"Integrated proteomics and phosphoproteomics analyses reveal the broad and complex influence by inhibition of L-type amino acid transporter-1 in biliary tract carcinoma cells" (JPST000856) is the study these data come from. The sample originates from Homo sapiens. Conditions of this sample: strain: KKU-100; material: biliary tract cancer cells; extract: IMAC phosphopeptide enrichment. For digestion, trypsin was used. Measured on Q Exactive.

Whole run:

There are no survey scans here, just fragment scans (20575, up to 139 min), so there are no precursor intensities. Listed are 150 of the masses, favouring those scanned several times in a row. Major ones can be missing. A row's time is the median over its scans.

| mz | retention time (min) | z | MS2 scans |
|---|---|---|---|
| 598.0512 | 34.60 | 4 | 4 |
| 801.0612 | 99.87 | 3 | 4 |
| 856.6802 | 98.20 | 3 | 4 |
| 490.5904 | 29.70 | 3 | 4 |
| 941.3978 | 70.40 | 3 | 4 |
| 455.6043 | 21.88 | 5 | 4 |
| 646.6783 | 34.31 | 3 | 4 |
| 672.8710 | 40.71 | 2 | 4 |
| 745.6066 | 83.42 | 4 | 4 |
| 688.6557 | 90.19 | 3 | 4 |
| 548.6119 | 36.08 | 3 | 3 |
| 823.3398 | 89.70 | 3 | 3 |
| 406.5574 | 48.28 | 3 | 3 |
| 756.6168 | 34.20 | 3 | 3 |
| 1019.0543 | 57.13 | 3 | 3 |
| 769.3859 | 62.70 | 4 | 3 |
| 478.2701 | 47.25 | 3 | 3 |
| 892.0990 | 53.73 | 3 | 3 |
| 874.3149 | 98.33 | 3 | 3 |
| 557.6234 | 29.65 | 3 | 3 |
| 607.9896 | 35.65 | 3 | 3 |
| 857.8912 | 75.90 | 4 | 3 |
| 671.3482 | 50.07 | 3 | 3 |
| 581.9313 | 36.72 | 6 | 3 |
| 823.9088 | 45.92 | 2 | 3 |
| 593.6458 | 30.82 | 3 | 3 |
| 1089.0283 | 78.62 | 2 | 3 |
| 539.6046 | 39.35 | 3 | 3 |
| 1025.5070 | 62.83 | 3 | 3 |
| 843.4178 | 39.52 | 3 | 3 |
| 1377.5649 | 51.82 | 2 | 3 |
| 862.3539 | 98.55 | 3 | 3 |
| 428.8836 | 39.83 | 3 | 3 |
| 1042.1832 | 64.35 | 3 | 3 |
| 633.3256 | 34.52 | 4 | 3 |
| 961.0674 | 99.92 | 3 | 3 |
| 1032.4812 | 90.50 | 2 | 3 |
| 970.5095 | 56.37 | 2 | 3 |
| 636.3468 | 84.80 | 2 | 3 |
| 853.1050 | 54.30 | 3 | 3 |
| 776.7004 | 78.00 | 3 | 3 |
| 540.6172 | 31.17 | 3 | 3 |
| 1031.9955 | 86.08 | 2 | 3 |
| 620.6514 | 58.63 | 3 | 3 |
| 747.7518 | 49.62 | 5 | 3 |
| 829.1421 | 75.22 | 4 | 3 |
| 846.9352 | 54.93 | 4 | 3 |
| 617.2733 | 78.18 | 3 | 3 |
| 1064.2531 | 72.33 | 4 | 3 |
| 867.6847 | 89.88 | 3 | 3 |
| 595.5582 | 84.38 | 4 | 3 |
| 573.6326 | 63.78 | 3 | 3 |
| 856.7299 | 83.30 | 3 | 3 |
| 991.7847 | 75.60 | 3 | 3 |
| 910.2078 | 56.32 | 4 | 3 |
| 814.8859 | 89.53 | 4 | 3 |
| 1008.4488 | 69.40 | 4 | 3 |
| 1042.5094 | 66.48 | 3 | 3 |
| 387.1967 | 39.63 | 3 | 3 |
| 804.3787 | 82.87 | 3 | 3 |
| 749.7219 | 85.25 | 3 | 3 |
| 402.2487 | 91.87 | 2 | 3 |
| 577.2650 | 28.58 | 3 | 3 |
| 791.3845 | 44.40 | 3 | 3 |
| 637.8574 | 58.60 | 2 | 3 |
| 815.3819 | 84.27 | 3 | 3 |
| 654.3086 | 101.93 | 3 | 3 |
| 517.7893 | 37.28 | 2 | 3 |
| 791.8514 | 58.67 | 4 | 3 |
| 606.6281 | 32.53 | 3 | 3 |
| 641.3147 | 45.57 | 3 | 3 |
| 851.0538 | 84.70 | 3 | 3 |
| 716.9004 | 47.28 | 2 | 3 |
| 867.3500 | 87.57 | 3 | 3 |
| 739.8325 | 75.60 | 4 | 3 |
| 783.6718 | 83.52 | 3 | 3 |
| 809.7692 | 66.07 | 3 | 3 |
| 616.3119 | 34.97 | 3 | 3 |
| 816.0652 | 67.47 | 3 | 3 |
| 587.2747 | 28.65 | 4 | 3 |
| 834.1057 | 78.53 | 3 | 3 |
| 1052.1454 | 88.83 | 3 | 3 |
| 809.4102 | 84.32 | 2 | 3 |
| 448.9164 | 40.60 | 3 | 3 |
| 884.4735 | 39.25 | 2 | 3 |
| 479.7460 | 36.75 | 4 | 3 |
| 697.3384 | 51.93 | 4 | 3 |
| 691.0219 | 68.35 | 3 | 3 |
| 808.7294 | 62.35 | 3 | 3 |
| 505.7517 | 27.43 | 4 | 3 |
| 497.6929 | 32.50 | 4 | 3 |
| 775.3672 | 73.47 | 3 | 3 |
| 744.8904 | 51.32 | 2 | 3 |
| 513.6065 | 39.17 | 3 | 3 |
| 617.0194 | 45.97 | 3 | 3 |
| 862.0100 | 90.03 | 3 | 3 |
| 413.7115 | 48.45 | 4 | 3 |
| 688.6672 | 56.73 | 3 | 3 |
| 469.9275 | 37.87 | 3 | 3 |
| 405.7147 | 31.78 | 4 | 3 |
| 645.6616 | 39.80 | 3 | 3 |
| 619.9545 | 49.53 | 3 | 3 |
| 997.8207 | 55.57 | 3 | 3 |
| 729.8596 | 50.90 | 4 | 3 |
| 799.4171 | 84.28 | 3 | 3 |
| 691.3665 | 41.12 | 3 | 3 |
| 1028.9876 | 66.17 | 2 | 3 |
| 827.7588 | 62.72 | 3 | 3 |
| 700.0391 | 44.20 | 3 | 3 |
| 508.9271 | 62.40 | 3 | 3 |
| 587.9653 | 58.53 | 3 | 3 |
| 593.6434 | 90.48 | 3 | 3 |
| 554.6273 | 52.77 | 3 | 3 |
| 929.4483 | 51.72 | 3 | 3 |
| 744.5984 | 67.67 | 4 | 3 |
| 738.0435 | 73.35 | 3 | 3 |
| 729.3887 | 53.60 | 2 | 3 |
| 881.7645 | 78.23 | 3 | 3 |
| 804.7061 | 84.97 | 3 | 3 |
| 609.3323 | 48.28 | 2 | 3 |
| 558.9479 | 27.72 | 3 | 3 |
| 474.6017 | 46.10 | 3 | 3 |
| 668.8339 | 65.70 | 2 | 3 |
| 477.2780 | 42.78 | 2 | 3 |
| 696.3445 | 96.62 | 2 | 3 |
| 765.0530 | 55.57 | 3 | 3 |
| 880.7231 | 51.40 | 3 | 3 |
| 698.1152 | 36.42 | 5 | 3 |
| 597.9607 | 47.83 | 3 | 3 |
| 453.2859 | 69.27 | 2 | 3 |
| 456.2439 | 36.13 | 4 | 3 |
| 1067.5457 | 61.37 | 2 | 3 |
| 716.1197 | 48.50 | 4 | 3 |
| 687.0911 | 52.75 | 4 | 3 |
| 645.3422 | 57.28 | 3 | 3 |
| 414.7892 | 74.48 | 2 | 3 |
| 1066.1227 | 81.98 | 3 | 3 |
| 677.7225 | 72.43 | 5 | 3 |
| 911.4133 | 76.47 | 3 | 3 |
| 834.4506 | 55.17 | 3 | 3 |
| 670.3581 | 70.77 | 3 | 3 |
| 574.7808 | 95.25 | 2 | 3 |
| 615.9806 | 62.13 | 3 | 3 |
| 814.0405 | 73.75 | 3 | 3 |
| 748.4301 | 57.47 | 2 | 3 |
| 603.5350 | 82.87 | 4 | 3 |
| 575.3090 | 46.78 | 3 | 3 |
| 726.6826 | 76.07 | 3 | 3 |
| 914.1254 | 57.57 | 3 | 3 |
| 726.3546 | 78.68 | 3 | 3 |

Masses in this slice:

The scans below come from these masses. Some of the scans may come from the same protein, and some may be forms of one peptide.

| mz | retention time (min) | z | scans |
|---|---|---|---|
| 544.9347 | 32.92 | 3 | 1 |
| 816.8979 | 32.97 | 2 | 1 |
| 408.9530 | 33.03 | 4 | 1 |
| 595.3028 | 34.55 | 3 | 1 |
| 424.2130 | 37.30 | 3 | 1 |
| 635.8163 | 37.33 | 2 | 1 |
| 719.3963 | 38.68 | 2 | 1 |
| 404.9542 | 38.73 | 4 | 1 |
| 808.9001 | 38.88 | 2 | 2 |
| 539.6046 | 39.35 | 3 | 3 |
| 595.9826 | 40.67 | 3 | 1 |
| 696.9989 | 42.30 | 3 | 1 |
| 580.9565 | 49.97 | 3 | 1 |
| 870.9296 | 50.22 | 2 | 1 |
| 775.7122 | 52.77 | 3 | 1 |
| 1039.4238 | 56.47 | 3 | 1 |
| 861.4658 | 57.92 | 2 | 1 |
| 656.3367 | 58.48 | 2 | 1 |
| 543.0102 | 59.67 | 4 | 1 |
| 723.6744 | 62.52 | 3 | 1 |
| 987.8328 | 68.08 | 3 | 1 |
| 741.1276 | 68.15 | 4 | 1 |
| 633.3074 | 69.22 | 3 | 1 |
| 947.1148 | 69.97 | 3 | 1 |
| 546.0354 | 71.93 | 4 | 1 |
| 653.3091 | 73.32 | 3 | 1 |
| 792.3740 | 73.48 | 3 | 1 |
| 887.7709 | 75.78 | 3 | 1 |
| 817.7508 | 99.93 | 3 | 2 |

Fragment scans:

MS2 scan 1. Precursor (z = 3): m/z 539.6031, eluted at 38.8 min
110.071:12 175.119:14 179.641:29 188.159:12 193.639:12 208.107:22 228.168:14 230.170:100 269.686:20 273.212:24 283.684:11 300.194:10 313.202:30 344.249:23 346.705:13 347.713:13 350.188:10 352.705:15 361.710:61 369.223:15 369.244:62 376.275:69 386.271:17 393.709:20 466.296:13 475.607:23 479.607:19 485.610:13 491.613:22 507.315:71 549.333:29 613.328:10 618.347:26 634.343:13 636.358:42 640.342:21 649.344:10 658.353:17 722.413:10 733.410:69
Matched peaks: 376.275 [y1], 507.315 [y2], 636.358 [y3], 733.410 [y4], 386.271 [b1], 193.639 [b1(2+)], 618.347 [y3-18], 466.296 [b2-17], 613.328 [b3-17], 393.709 [b5-98(2+)], 230.170 [tag ion]
Potential peptides:
1. [TMT6plex]-RPM[Oxidation]SS[Phospho]PEMK[TMT6plex], 55%
2. [TMT6plex]-RPM[Oxidation]S[Phospho]SPEMK[TMT6plex], 40%
These differ only in where the modification sits.
Source protein: Host cell factor 1 (HCFC1, P51610)

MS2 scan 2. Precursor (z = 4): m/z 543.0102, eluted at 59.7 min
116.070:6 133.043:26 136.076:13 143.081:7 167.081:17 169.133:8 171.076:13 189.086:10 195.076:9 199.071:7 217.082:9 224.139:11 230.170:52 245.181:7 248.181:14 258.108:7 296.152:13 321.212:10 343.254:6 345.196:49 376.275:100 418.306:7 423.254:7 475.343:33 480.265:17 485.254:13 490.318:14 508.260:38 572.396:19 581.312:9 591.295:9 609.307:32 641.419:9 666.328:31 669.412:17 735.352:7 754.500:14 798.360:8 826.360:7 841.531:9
Matched peaks: 376.275 [y1], 475.343 [y2], 572.396 [y3], 345.196 [b1], 508.260 [b2], 609.307 [b3], 666.328 [b4], 826.360 [b5], 641.419 [y4-98], 321.212 [y4-98(2+)], 754.500 [y5-98], 841.531 [y6-98], 591.295 [b3-18], 480.265 [a2], 581.312 [a3], 798.360 [a5], 171.076 [internal ST-18], 189.086 [internal ST], 199.071 [internal SE-18], 217.082 [internal SE], 133.043 [imm(C(cam))], 136.076 [imm(Y)], 230.170 [tag ion]
Potential peptides:
1. [TMT6plex]-DYTGC[Carbamidomethyl]STSESLS[Phospho]PVK[TMT6plex], 99%
Source protein: Myelin protein zero-like protein 1 (MPZL1, O95297)

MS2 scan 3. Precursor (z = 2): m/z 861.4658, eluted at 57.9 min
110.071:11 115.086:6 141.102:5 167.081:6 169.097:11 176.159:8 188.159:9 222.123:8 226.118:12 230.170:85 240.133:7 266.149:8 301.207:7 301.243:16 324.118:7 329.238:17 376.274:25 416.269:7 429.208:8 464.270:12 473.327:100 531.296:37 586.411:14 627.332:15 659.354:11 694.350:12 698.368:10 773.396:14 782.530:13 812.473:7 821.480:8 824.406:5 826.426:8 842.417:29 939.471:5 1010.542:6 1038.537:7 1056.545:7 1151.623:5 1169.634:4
Matched peaks: 376.274 [y1], 473.327 [y2], 586.411 [y3], 782.530 [y5], 329.238 [b1], 416.269 [b2], 531.296 [b3], 659.354 [b4], 773.396 [b5], 842.417 [b6-98], 939.471 [b7-98], 1038.537 [b8-98], 1151.623 [b9-98], 301.243 [a1], 812.473 [precursor-98(2+)], 230.170 [tag ion]
Potential peptides:
1. [TMT6plex]-VSDQNS[Phospho]PVLPK[TMT6plex], 99%
Source protein: Ubiquitin carboxyl-terminal hydrolase 24 (USP24, Q9UPU5)

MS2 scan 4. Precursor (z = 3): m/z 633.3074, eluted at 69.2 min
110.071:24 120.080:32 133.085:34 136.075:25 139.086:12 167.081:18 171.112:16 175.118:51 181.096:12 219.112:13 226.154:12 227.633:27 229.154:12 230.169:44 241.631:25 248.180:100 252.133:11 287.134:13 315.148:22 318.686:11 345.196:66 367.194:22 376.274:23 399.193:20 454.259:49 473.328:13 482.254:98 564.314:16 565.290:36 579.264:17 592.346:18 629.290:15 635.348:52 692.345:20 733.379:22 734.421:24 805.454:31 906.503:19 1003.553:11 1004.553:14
Matched peaks: 175.118 [y1], 564.314 [y4], 635.348 [y5], 734.421 [y6], 805.454 [y7], 906.503 [y8], 1003.553 [y9], 345.196 [b1], 482.254 [b2], 241.631 [b2(2+)], 629.290 [b3], 315.148 [b3(2+)], 287.134 [y2-17], 565.290 [b3-64], 399.193 [b5-98(2+)], 692.345 [b11-98(2+)], 454.259 [a2], 171.112 [internal AV], 219.112 [internal AF], 110.071 [imm(H)], 120.080 [imm(F)], 230.169 [tag ion], 1004.553 [y9 isotope]
Potential peptides:
1. [TMT6plex]-DHM[Oxidation]VS[Phospho]PTAVAFLER, 99%
Source protein: Syntaxin-10 (STX10, O60499)

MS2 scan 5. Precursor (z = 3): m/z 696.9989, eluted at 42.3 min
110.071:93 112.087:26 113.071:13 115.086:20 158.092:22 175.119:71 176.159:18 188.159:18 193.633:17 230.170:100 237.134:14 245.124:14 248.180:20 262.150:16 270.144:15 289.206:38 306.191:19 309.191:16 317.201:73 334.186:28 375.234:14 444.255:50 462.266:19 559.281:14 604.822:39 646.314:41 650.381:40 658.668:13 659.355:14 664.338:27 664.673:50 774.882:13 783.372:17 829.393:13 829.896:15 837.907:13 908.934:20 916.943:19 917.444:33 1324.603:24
Matched peaks: 175.119 [y1], 262.150 [y2], 375.234 [y3], 317.201 [b1], 604.822 [b9(2+)], 158.092 [y1-17], 245.124 [y2-17], 444.255 [y4-98], 559.281 [y5-98], 646.314 [y6-98], 783.372 [y7-98], 1324.603 [y12-98], 837.907 [y15-98(2+)], 650.381 [b4-17], 289.206 [a1], 664.338 [precursor-98(3+)], 110.071 [imm(H)], 112.087 [imm(R-17)], 230.170 [tag ion], 664.673 [precursor-98(3+) isotope]
Potential peptides:
1. [TMT6plex]-SPPRPC[Carbamidomethyl]GLNHSDS[Phospho]LSR, 95%
Source protein: Metal transporter CNNM2 (CNNM2, Q9H8M5)

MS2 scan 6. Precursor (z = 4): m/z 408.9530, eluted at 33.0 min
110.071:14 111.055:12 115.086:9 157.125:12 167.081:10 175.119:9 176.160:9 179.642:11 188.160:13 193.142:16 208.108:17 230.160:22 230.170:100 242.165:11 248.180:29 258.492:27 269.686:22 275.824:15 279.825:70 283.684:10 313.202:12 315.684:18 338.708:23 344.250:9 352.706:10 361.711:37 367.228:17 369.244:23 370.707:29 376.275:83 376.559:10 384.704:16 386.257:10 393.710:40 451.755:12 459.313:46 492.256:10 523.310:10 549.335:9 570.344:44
Matched peaks: 376.275 [y1], 523.310 [y2], 242.165 [b2(2+)], 315.684 [b3(2+)], 459.313 [y2-64], 393.710 [b5-98(2+)], 230.170 [tag ion]
Potential peptides:
1. [TMT6plex]-RPM[Oxidation]SS[Phospho]PEM[Oxidation]K[TMT6plex], 80%
2. [TMT6plex]-RPM[Oxidation]S[Phospho]SPEM[Oxidation]K[TMT6plex], 20%
These differ only in where the modification sits.
Source protein: Host cell factor 1 (HCFC1, P51610)

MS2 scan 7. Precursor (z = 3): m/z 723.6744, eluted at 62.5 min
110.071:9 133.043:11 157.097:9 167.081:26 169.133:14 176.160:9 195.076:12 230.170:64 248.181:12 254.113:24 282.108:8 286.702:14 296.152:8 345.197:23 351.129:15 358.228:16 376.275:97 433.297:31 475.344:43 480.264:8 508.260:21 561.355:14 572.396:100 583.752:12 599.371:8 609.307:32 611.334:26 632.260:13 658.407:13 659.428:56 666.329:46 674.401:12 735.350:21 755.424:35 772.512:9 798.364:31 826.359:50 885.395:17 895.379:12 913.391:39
The same neutral mass as scan 2, at another charge, but 3 min later. A modification may sit on another residue here, which would move the fragments between the two sites. Recurring here: scan 2's b1, b2, b3, b4, b5, y1, y2 and y3.
Matched peaks: 376.275 [y1], 475.344 [y2], 572.396 [y3], 286.702 [y3(2+)], 659.428 [y4], 772.512 [y5], 345.197 [b1], 508.260 [b2], 609.307 [b3], 666.329 [b4], 826.359 [b5], 913.391 [b6], 895.379 [b6-18], 480.264 [a2], 798.364 [a5], 885.395 [a6], 133.043 [imm(C(cam))], 230.170 [tag ion]
Potential peptides:
1. [TMT6plex]-DYTGC[Carbamidomethyl]STS[Phospho]ESLSPVK[TMT6plex], 55%
2. [TMT6plex]-DYTGC[Carbamidomethyl]STSES[Phospho]LSPVK[TMT6plex], 35%
3. [TMT6plex]-DYTGC[Carbamidomethyl]ST[Phospho]SESLSPVK[TMT6plex], 5%
These differ only in where the modification sits.
Source protein: Myelin protein zero-like protein 1 (MPZL1, O95297)

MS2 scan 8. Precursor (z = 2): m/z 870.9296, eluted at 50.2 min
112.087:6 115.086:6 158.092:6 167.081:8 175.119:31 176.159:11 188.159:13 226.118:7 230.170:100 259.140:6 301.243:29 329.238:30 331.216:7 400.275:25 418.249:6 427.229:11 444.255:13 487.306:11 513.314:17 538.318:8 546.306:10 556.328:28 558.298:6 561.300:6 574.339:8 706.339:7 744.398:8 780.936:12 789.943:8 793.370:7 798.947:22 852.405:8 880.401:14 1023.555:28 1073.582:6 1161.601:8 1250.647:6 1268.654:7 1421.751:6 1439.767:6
Matched peaks: 175.119 [y1], 444.255 [y4], 558.298 [y5], 744.398 [y7], 329.238 [b1], 400.275 [b2], 487.306 [b3], 158.092 [y1-17], 259.140 [y2-17], 427.229 [y4-17], 1023.555 [y10-64], 556.328 [b4-98], 301.243 [a1], 112.087 [imm(R-17)], 230.170 [tag ion]
Potential peptides:
1. [TMT6plex]-VASS[Phospho]PVM[Oxidation]VSNPATR, 80%
2. [TMT6plex]-VASSPVM[Oxidation]VS[Phospho]NPATR, 20%
These differ only in where the modification sits.
Source protein: Host cell factor 1 (HCFC1, P51610)

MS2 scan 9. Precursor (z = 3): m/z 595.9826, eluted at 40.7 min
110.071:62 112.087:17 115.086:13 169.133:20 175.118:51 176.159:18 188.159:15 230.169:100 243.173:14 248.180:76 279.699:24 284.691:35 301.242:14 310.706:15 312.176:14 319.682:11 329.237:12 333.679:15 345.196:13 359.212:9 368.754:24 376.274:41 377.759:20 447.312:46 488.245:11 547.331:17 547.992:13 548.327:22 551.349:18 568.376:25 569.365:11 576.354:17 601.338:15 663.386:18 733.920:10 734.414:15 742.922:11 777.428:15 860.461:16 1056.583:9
Matched peaks: 376.274 [y1], 447.312 [y2], 576.354 [y3], 663.386 [y4], 777.428 [y5], 329.237 [b1], 243.173 [b2(2+)], 333.679 [b3(2+)], 860.461 [y6-64], 1056.583 [y8-64], 568.376 [b3-98], 284.691 [b3-98(2+)], 301.242 [a1], 112.087 [imm(R-17)], 230.169 [tag ion]
Potential peptides:
1. [TMT6plex]-VRT[Phospho]PVM[Oxidation]NSEAK[TMT6plex], 99%
Source protein: WD repeat-containing protein 43 (WDR43, Q15061)

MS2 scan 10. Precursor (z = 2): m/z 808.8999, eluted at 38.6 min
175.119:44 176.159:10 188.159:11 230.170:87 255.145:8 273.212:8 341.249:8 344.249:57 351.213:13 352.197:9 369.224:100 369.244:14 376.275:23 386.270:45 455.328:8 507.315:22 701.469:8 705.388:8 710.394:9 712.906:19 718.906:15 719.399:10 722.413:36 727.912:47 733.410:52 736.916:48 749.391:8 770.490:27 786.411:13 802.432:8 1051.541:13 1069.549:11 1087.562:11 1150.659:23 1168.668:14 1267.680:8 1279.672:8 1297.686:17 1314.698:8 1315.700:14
Matched peaks: 376.275 [y1], 507.315 [y2], 733.410 [y4], 386.270 [b1], 802.432 [y5-98], 786.411 [b5-98], 455.328 [a2], 230.170 [tag ion]
Potential peptides:
1. [TMT6plex]-RPM[Oxidation]SS[Phospho]PEMK[TMT6plex], 90%
2. [TMT6plex]-RPM[Oxidation]S[Phospho]SPEMK[TMT6plex], 10%
These differ only in where the modification sits.
Source protein: Host cell factor 1 (HCFC1, P51610)

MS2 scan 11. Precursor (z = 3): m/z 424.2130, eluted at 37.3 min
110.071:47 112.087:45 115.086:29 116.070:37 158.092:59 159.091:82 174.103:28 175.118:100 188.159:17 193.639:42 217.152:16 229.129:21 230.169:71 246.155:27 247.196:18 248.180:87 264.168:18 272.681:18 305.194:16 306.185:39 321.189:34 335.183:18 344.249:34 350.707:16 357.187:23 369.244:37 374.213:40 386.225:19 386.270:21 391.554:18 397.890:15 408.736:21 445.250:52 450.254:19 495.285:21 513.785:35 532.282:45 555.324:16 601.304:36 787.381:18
Matched peaks: 175.118 [y1], 246.155 [y2], 374.213 [y3], 445.250 [y4], 532.282 [y5], 386.270 [b1], 193.639 [b1(2+)], 158.092 [y1-17], 229.129 [y2-17], 357.187 [y3-17], 601.304 [y6-98], 787.381 [y7-98], 555.324 [b2-17], 321.189 [b3-98(2+)], 391.554 [precursor-98(3+)], 112.087 [imm(R-17)], 159.091 [imm(W)], 230.169 [tag ion]
Potential peptides:
1. [TMT6plex]-RWS[Phospho]SAQAR, 99%
Source protein: Ubiquitin carboxyl-terminal hydrolase 24 (USP24, Q9UPU5)

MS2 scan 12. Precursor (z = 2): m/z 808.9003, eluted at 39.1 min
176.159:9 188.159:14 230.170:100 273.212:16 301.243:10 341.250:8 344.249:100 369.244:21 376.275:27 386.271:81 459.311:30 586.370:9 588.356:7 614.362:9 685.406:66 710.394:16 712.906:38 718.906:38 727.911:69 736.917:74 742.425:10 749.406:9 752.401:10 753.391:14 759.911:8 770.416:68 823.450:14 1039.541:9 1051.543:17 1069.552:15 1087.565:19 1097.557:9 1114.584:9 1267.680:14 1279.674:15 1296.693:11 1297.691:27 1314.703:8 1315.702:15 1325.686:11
Matched peaks: 376.275 [y1], 749.406 [y4], 386.271 [b1], 614.362 [b3], 459.311 [y2-64], 588.356 [y3-64], 685.406 [y4-64], 770.416 [b5-98], 586.370 [a3], 759.911 [precursor-98(2+)], 230.170 [tag ion]
Potential peptides:
1. [TMT6plex]-RPMSS[Phospho]PEM[Oxidation]K[TMT6plex], 65%
2. [TMT6plex]-RPMS[Phospho]SPEM[Oxidation]K[TMT6plex], 35%
These differ only in where the modification sits.
Source protein: Host cell factor 1 (HCFC1, P51610)

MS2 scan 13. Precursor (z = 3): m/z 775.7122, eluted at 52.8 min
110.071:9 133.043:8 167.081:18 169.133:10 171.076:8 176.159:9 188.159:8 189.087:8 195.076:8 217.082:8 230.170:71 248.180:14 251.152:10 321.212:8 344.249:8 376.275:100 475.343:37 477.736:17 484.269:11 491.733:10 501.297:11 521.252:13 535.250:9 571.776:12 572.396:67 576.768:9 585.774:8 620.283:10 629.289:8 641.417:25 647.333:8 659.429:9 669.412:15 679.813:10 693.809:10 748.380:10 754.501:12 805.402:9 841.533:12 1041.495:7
Relative to scan 2, the neutral mass is about 156.10 Da heavier. Shared peaks include scan 2's y1, y2 and y3. Shifted by that mass: that scan's b1 to 501.297 (b2 here).
Matched peaks: 376.275 [y1], 475.343 [y2], 572.396 [y3], 501.297 [b2], 251.152 [b2(2+)], 491.733 [b6(2+)], 535.250 [b7(2+)], 585.774 [b8(2+)], 629.289 [b9(2+)], 693.809 [b10(2+)], 641.417 [y4-98], 321.212 [y4-98(2+)], 754.501 [y5-98], 841.533 [y6-98], 484.269 [b2-17], 647.333 [b3-17], 748.380 [b4-17], 805.402 [b5-17], 576.768 [b8-18(2+)], 620.283 [b9-18(2+)], 171.076 [internal ST-18], 189.087 [internal ST], 217.082 [internal SE], 133.043 [imm(C(cam))], 230.170 [tag ion]
Potential peptides:
1. [TMT6plex]-RDYTGC[Carbamidomethyl]STSESLS[Phospho]PVK[TMT6plex], 95%
Source protein: Myelin protein zero-like protein 1 (MPZL1, O95297)

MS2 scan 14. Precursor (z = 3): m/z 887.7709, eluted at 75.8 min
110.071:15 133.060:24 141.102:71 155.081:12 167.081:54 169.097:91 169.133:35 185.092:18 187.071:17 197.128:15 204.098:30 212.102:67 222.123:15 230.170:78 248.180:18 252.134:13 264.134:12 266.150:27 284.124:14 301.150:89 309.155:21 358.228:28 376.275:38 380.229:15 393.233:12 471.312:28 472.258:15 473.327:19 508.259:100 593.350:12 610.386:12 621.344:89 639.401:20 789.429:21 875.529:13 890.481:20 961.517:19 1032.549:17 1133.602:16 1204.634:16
Matched peaks: 133.060 [y1], 204.098 [y2], 301.150 [y3], 393.233 [b1], 508.259 [b2], 621.344 [b3], 789.429 [b5], 890.481 [b6], 961.517 [b7], 1032.549 [b8], 1133.602 [b9], 1204.634 [b10], 187.071 [y2-17], 284.124 [y3-17], 593.350 [a3], 309.155 [internal PNP], 230.170 [tag ion]
Potential peptides:
1. [TMT6plex]-YDIPATAATATSPTPNPVPS[Phospho]VPAN, 55%
2. [TMT6plex]-YDIPATAATATS[Phospho]PTPNPVPSVPAN, 20%
3. [TMT6plex]-YDIPATAATATSPT[Phospho]PNPVPSVPAN, 20%
These differ only in where the modification sits.
Source protein: Host cell factor 1 (HCFC1, P51610)

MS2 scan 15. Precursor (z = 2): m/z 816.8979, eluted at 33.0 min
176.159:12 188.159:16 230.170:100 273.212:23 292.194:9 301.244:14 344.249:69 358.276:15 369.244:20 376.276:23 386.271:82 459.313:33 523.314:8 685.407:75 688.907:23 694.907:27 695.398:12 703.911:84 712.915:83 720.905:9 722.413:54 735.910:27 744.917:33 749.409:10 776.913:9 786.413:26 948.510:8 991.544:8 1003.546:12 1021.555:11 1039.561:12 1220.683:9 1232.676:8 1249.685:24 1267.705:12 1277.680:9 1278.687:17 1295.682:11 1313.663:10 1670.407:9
Compared with scan 10, the neutral mass is about 16.00 Da heavier. The peaks in common include scan 10's b1 and y1. Shifted by that mass: scan 10's y2 to 523.314, y4 to 749.409.
Matched peaks: 376.276 [y1], 523.314 [y2], 749.409 [y4], 386.271 [b1], 459.313 [y2-64], 685.407 [y4-64], 786.413 [b5-98], 358.276 [a1], 230.170 [tag ion]
Potential peptides:
1. [TMT6plex]-RPM[Oxidation]SS[Phospho]PEM[Oxidation]K[TMT6plex], 50%
2. [TMT6plex]-RPM[Oxidation]S[Phospho]SPEM[Oxidation]K[TMT6plex], 45%
These differ only in where the modification sits.
Source protein: Host cell factor 1 (HCFC1, P51610)

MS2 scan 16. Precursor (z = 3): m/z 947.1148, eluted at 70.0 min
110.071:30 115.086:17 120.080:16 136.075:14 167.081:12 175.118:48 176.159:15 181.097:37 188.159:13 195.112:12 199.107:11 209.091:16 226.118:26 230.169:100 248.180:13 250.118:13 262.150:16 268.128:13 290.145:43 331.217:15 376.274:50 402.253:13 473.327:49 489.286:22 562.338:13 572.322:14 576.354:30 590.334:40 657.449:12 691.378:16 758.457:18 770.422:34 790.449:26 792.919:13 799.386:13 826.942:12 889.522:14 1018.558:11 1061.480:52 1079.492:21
Matched peaks: 376.274 [y1], 576.354 [y3], 691.378 [y4], 790.449 [y5], 889.522 [y6], 1018.558 [y7], 799.386 [b9-98], 1061.480 [b11-98], 110.071 [imm(H)], 120.080 [imm(F)], 136.075 [imm(Y)], 230.169 [tag ion]
Potential peptides:
1. [TMT6plex]-GGST[Phospho]GGGGGFDPPPAYHEVVDAEK[TMT6plex], 45%
2. [TMT6plex]-GGS[Phospho]TGGGGGFDPPPAYHEVVDAEK[TMT6plex], 40%
These differ only in where the modification sits.
Source protein: Ubiquitin carboxyl-terminal hydrolase 24 (USP24, Q9UPU5)

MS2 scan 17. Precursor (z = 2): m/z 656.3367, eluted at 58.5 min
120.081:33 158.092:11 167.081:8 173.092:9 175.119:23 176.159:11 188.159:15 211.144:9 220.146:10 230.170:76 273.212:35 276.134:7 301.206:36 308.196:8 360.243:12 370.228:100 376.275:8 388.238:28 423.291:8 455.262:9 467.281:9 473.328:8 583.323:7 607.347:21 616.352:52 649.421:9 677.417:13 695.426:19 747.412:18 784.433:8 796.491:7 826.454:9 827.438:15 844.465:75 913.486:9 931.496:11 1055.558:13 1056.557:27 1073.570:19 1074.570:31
Matched peaks: 175.119 [y1], 747.412 [y6], 844.465 [y7], 301.206 [b1], 158.092 [y1-17], 826.454 [y7-18], 827.438 [y7-17], 913.486 [y8-98], 370.228 [b2-98], 467.281 [b3-98], 677.417 [b5-98], 273.212 [a1], 607.347 [precursor-98(2+)], 211.144 [internal PL], 276.134 [internal FQ], 308.196 [internal PPL], 455.262 [internal PPLF], 583.323 [internal PPLFQ], 120.081 [imm(F)], 230.170 [tag ion]
Potential peptides:
1. [TMT6plex]-AS[Phospho]PPLFQSR, 99%
Source protein: Period circadian protein homolog 2 (PER2, O15055)

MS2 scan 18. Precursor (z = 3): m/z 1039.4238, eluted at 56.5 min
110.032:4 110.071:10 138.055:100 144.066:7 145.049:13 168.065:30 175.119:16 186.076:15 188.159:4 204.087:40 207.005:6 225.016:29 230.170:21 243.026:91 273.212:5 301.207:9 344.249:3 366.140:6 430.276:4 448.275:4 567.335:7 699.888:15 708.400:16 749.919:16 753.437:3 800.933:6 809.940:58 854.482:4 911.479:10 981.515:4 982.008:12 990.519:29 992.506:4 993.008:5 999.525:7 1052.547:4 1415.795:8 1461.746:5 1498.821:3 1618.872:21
Matched peaks: -
Potential peptides: unknown

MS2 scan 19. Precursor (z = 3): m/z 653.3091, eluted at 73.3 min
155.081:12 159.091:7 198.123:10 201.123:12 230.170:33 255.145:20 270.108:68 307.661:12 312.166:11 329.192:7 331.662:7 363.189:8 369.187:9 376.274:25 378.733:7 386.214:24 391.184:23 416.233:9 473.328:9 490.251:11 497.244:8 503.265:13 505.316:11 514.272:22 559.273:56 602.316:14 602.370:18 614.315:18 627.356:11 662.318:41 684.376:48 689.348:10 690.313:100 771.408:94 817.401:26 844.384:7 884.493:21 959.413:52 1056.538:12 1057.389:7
Matched peaks: 329.192 [y3], 386.214 [y4], 514.272 [y5], 627.356 [y6], 684.376 [y7], 771.408 [y8], 884.493 [y9], 1056.538 [y11], 255.145 [y2-17], 312.166 [y3-17], 369.187 [y4-17], 497.244 [y5-17], 270.108 [internal PGD], 230.170 [tag ion]
Potential peptides:
1. [TMT6plex]-C[Carbamidomethyl]VS[Phospho]M[Oxidation]PGDISGLQGGPR picked at isotope +2, 98%
Source protein: Patatin-like phospholipase domain-containing protein 6 (PNPLA6, Q8IY17)

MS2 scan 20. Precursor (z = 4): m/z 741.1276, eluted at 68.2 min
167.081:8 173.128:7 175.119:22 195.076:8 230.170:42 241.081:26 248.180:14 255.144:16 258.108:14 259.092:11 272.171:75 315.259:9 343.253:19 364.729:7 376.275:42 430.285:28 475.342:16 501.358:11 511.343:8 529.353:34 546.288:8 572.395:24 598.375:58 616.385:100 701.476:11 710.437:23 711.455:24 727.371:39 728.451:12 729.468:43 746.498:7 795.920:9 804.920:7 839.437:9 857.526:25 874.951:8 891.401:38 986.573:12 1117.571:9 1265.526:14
Matched peaks: 175.119 [y1], 272.171 [y2], 727.371 [y6], 343.253 [b1], 430.285 [b2], 529.353 [b3], 616.385 [b4], 729.468 [b5], 857.526 [b6], 986.573 [b7], 255.144 [y2-17], 795.920 [y16-98(2+)], 839.437 [y17-98(2+)], 874.951 [y18-98(2+)], 511.343 [b3-18], 598.375 [b4-18], 711.455 [b5-18], 315.259 [a1], 501.358 [a3], 701.476 [a5], 241.081 [internal EE-18], 258.108 [internal QE], 259.092 [internal EE], 230.170 [tag ion]
Potential peptides:
1. [TMT6plex]-ISVSLQEEASGGSLAAPART[Phospho]PTQEPR, 65%
2. [TMT6plex]-ISVSLQEEAS[Phospho]GGSLAAPARTPTQEPR, 20%
3. [TMT6plex]-ISVSLQEEASGGS[Phospho]LAAPARTPTQEPR, 15%
These differ only in where the modification sits.
Source protein: Patatin-like phospholipase domain-containing protein 6 (PNPLA6, Q8IY17)

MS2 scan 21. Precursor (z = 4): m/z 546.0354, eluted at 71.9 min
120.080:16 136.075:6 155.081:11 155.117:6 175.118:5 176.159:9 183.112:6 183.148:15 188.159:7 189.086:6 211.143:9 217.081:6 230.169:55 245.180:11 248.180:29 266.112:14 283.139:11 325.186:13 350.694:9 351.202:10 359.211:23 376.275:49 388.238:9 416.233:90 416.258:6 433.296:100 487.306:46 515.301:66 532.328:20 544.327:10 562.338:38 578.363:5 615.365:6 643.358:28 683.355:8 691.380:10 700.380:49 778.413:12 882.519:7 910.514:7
Matched peaks: 376.275 [y1], 433.296 [y2], 562.338 [y3], 691.380 [y4], 778.413 [y5], 359.211 [b1], 416.233 [b2], 515.301 [b3], 643.358 [b4], 700.380 [b5], 910.514 [b7], 544.327 [y3-18], 683.355 [b5-17], 388.238 [a2], 487.306 [a3], 615.365 [a4], 882.519 [a7], 155.081 [internal GP], 183.148 [internal PL-28], 189.086 [internal SE-28], 211.143 [internal PL], 217.081 [internal SE], 283.139 [internal QGP], 325.186 [internal PLN], 230.169 [tag ion]
Potential peptides:
1. [TMT6plex]-EGVQGPLNVS[Phospho]LSEEGK[TMT6plex], 90%
2. [TMT6plex]-EGVQGPLNVSLS[Phospho]EEGK[TMT6plex], 10%
These differ only in where the modification sits.
Source protein: Nucleoprotein TPR (TPR, P12270)

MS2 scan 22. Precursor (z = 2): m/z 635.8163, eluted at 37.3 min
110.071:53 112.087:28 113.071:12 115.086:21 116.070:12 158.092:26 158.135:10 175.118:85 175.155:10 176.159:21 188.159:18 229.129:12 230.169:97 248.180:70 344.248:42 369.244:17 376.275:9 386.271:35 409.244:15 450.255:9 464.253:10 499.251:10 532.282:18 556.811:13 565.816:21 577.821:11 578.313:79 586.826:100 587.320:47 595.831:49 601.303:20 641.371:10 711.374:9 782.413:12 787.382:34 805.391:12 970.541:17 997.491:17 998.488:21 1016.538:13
The same neutral mass as scan 11, in a different charge state and at about the same time. Shared peaks include scan 11's b1, y1 and y5.
Matched peaks: 175.118 [y1], 532.282 [y5], 386.271 [b1], 158.092 [y1-17], 229.129 [y2-17], 601.303 [y6-98], 787.382 [y7-98], 641.371 [b3-98], 464.253 [b6-98(2+)], 586.826 [precursor-98(2+)], 112.087 [imm(R-17)], 230.169 [tag ion]
Potential peptides:
1. [TMT6plex]-RWS[Phospho]SAQAR, 95%
Source protein: Ubiquitin carboxyl-terminal hydrolase 24 (USP24, Q9UPU5)

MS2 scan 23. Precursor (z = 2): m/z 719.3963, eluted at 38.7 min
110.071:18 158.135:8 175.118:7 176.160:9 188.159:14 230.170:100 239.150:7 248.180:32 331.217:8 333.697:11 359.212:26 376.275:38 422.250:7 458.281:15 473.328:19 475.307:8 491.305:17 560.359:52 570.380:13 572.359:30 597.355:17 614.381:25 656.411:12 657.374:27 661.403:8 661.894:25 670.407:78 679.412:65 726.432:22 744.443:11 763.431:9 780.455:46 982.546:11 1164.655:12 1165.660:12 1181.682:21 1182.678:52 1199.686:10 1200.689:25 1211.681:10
Matched peaks: 376.275 [y1], 560.359 [y3], 359.212 [b1], 458.281 [b2], 614.381 [b3], 726.432 [y5-98], 491.305 [y7-98(2+)], 597.355 [b3-17], 780.455 [b5-98], 331.217 [a1], 670.407 [precursor-98(2+)], 230.170 [tag ion]
Potential peptides:
1. [TMT6plex]-EVRPS[Phospho]PSK[TMT6plex], 99%
Source protein: Protein Jumonji (JARID2, Q92833)

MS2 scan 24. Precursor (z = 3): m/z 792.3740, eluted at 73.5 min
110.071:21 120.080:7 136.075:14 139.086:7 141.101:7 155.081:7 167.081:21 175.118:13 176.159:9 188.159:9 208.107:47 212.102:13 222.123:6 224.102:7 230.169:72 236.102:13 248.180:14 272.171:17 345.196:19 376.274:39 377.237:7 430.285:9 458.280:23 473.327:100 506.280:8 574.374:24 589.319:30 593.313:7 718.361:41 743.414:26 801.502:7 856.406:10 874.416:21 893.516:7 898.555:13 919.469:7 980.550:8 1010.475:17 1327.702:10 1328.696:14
Matched peaks: -
Potential peptides: no confident match

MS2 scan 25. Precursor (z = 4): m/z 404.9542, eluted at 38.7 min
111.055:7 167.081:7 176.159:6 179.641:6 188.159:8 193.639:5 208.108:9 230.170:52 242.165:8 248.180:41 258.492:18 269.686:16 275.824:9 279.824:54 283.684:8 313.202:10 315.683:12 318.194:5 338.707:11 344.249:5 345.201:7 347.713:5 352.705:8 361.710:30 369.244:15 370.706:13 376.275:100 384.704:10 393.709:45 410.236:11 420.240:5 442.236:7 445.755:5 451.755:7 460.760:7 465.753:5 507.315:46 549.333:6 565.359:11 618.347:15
Matched peaks: 376.275 [y1], 507.315 [y2], 193.639 [b1(2+)], 242.165 [b2(2+)], 315.683 [b3(2+)], 618.347 [y3-18], 393.709 [b5-98(2+)], 442.236 [b6-98(2+)], 230.170 [tag ion]
Potential peptides:
1. [TMT6plex]-RPM[Oxidation]SS[Phospho]PEMK[TMT6plex], 80%
2. [TMT6plex]-RPM[Oxidation]S[Phospho]SPEMK[TMT6plex], 20%
These differ only in where the modification sits.
Source protein: Host cell factor 1 (HCFC1, P51610)

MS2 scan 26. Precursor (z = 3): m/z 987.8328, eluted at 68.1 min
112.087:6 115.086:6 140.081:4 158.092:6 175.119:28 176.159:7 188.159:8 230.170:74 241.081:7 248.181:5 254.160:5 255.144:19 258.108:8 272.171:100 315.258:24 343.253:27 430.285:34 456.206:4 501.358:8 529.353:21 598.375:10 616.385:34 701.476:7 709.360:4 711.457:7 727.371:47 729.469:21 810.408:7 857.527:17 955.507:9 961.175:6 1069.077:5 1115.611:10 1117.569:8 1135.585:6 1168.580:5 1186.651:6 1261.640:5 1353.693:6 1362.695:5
Matched peaks: 175.119 [y1], 272.171 [y2], 727.371 [y6], 343.253 [b1], 430.285 [b2], 529.353 [b3], 616.385 [b4], 729.469 [b5], 857.527 [b6], 1115.611 [b8], 1186.651 [b9], 158.092 [y1-17], 254.160 [y2-18], 255.144 [y2-17], 709.360 [y6-18], 810.408 [y7-98], 598.375 [b4-18], 711.457 [b5-18], 1069.077 [b20-98(2+)], 315.258 [a1], 501.358 [a3], 701.476 [a5], 258.108 [internal QE], 456.206 [internal PTQE], 112.087 [imm(R-17)], 230.170 [tag ion]
Potential peptides:
1. [TMT6plex]-ISVSLQEEASGGSLAAPART[Phospho]PTQEPR, 60%
2. [TMT6plex]-ISVSLQEEASGGS[Phospho]LAAPARTPTQEPR, 15%
3. [TMT6plex]-ISVSLQEEAS[Phospho]GGSLAAPARTPTQEPR, 15%
These differ only in where the modification sits.
Source protein: Patatin-like phospholipase domain-containing protein 6 (PNPLA6, Q8IY17)

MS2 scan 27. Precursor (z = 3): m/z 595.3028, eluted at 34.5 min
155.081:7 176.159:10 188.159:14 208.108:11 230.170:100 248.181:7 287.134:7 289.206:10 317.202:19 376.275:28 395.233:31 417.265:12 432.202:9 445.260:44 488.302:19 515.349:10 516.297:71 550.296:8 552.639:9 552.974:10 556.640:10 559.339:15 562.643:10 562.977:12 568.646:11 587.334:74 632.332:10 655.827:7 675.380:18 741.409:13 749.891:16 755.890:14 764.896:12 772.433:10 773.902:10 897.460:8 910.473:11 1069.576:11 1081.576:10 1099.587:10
Matched peaks: 376.275 [y1], 317.202 [b1], 445.260 [b2], 772.433 [b5], 655.827 [b9-98(2+)], 289.206 [a1], 417.265 [a2], 562.643 [precursor-98(3+)], 230.170 [tag ion], 562.977 [precursor-98(3+) isotope]
Potential peptides:
1. [TMT6plex]-SQNGRLY[Phospho]S[Phospho]IK[TMT6plex], 90%
Source protein: Angiopoietin-related protein 3 (ANGPTL3, Q9Y5C1)

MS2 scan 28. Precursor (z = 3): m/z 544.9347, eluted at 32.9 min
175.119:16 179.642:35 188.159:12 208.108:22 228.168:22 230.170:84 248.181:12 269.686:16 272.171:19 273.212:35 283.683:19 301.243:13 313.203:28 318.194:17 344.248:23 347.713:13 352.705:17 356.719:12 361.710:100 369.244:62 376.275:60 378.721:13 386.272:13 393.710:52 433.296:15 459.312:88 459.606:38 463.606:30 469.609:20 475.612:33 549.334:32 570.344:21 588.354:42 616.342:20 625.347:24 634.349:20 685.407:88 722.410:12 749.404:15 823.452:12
Against scan 10, this peptide measures about 16.00 Da heavier. The peaks in common include scan 10's b1 and y1. Moved by the same mass: that scan's y4 to 749.404.
Matched peaks: 376.275 [y1], 749.404 [y4], 386.272 [b1], 459.312 [y2-64], 588.354 [y3-64], 634.349 [y3-18], 685.407 [y4-64], 393.710 [b5-98(2+)], 230.170 [tag ion]
Potential peptides:
1. [TMT6plex]-RPM[Oxidation]SS[Phospho]PEM[Oxidation]K[TMT6plex], 75%
2. [TMT6plex]-RPM[Oxidation]S[Phospho]SPEM[Oxidation]K[TMT6plex], 15%
These differ only in where the modification sits.
Source protein: Host cell factor 1 (HCFC1, P51610)

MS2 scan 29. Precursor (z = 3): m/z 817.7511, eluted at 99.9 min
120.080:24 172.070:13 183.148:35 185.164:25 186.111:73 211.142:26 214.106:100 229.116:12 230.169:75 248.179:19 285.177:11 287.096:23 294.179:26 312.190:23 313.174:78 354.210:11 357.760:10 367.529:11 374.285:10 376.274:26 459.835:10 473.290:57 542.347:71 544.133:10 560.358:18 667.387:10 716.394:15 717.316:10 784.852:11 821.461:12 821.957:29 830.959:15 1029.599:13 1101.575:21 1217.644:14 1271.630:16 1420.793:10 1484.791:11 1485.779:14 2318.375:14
Matched peaks: -
Potential peptides: unassigned

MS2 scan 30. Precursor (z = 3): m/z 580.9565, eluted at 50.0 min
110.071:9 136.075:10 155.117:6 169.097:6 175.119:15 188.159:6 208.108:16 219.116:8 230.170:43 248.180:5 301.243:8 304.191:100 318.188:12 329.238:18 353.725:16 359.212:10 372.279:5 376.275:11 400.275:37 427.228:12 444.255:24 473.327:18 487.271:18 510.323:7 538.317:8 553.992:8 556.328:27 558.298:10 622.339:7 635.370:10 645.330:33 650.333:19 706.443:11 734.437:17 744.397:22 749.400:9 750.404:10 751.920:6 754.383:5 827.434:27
Matched peaks: 175.119 [y1], 444.255 [y4], 558.298 [y5], 645.330 [y6], 744.397 [y7], 329.238 [b1], 400.275 [b2], 427.228 [y4-17], 827.434 [y8-64], 556.328 [b4-98], 301.243 [a1], 372.279 [a2], 230.170 [tag ion]
Potential peptides:
1. [TMT6plex]-VASS[Phospho]PVM[Oxidation]VSNPATR, 85%
2. [TMT6plex]-VAS[Phospho]SPVM[Oxidation]VSNPATR, 10%
These differ only in where the modification sits.
Source protein: Host cell factor 1 (HCFC1, P51610)

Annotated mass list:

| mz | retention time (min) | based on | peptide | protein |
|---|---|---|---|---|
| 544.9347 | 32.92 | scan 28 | [TMT6plex]-RPM[Oxidation]SS[Phospho]PEM[Oxidation]K[TMT6plex] (site uncertain) | HCFC1 |
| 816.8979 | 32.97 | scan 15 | [TMT6plex]-RPM[Oxidation]SS[Phospho]PEM[Oxidation]K[TMT6plex] (site uncertain) | HCFC1 |
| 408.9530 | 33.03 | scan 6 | [TMT6plex]-RPM[Oxidation]SS[Phospho]PEM[Oxidation]K[TMT6plex] (site uncertain) | HCFC1 |
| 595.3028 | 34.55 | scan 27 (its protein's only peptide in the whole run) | [TMT6plex]-SQNGRLY[Phospho]S[Phospho]IK[TMT6plex] | ANGPTL3 (rests on one peptide) |
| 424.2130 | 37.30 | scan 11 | [TMT6plex]-RWS[Phospho]SAQAR | USP24 |
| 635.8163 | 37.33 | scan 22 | [TMT6plex]-RWS[Phospho]SAQAR | USP24 |
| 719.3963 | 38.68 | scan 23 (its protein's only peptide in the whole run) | [TMT6plex]-EVRPS[Phospho]PSK[TMT6plex] | JARID2 (rests on one peptide) |
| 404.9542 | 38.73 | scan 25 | [TMT6plex]-RPM[Oxidation]SS[Phospho]PEMK[TMT6plex] (site uncertain) | HCFC1 |
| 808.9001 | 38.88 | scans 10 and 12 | [TMT6plex]-RPM[Oxidation]SS[Phospho]PEMK[TMT6plex] (site uncertain) | HCFC1 |
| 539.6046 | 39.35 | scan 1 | [TMT6plex]-RPM[Oxidation]SS[Phospho]PEMK[TMT6plex] (site uncertain) | HCFC1 |
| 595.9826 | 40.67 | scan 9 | [TMT6plex]-VRT[Phospho]PVM[Oxidation]NSEAK[TMT6plex] | WDR43 |
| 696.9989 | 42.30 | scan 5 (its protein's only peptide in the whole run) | [TMT6plex]-SPPRPC[Carbamidomethyl]GLNHSDS[Phospho]LSR | CNNM2 (rests on one peptide) |
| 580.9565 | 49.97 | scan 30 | [TMT6plex]-VASS[Phospho]PVM[Oxidation]VSNPATR (site uncertain) | HCFC1 |
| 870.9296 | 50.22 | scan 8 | [TMT6plex]-VASS[Phospho]PVM[Oxidation]VSNPATR (site uncertain) | HCFC1 |
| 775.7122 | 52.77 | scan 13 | [TMT6plex]-RDYTGC[Carbamidomethyl]STSESLS[Phospho]PVK[TMT6plex] | MPZL1 |
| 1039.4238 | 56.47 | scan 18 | unknown | - |
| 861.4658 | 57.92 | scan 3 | [TMT6plex]-VSDQNS[Phospho]PVLPK[TMT6plex] | USP24 |
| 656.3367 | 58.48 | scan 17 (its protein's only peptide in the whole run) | [TMT6plex]-AS[Phospho]PPLFQSR | PER2 (rests on one peptide) |
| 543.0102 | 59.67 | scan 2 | [TMT6plex]-DYTGC[Carbamidomethyl]STSESLS[Phospho]PVK[TMT6plex] | MPZL1 |
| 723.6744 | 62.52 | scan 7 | [TMT6plex]-DYTGC[Carbamidomethyl]STS[Phospho]ESLSPVK[TMT6plex] (site uncertain) | MPZL1 |
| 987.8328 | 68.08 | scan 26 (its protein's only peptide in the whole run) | [TMT6plex]-ISVSLQEEASGGSLAAPART[Phospho]PTQEPR (site uncertain) | PNPLA6 (rests on one peptide) |
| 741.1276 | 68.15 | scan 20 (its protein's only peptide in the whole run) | [TMT6plex]-ISVSLQEEASGGSLAAPART[Phospho]PTQEPR (site uncertain) | PNPLA6 (rests on one peptide) |
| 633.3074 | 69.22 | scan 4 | [TMT6plex]-DHM[Oxidation]VS[Phospho]PTAVAFLER | STX10 |
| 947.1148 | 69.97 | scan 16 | [TMT6plex]-GGST[Phospho]GGGGGFDPPPAYHEVVDAEK[TMT6plex] (site uncertain) | USP24 |
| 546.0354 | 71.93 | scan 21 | [TMT6plex]-EGVQGPLNVS[Phospho]LSEEGK[TMT6plex] (site uncertain) | TPR |
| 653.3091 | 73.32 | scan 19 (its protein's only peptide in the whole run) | [TMT6plex]-C[Carbamidomethyl]VS[Phospho]M[Oxidation]PGDISGLQGGPR picked at isotope +2 | PNPLA6 (rests on one peptide) |
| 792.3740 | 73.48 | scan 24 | unknown | - |
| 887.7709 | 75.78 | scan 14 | [TMT6plex]-YDIPATAATATSPTPNPVPS[Phospho]VPAN (site uncertain) | HCFC1 |
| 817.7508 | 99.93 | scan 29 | unknown | - |

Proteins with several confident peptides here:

- Scans 1, 6, 8, 10, 12, 14, 15, 25, 28 and 30: 3 peptides of Host cell factor 1 (HCFC1, P51610). These scans cover residues 400-423, 595-608 and 2016-2024 of its 2035 residues.
- Scans 2, 7 and 13: 2 peptides of Myelin protein zero-like protein 1 (MPZL1, O95297). These scans cover residues 198-213 of its 269 residues.
- Scans 3, 11, 16 and 22: 3 peptides of Ubiquitin carboxyl-terminal hydrolase 24 (USP24, Q9UPU5). These scans cover residues 86-109, 2042-2052 and 2328-2335 of its 2620 residues.
- Scans 19, 20 and 26: 2 peptides of Patatin-like phospholipase domain-containing protein 6 (PNPLA6, Q8IY17). These scans cover residues 418-433 and 445-470 of its 1375 residues.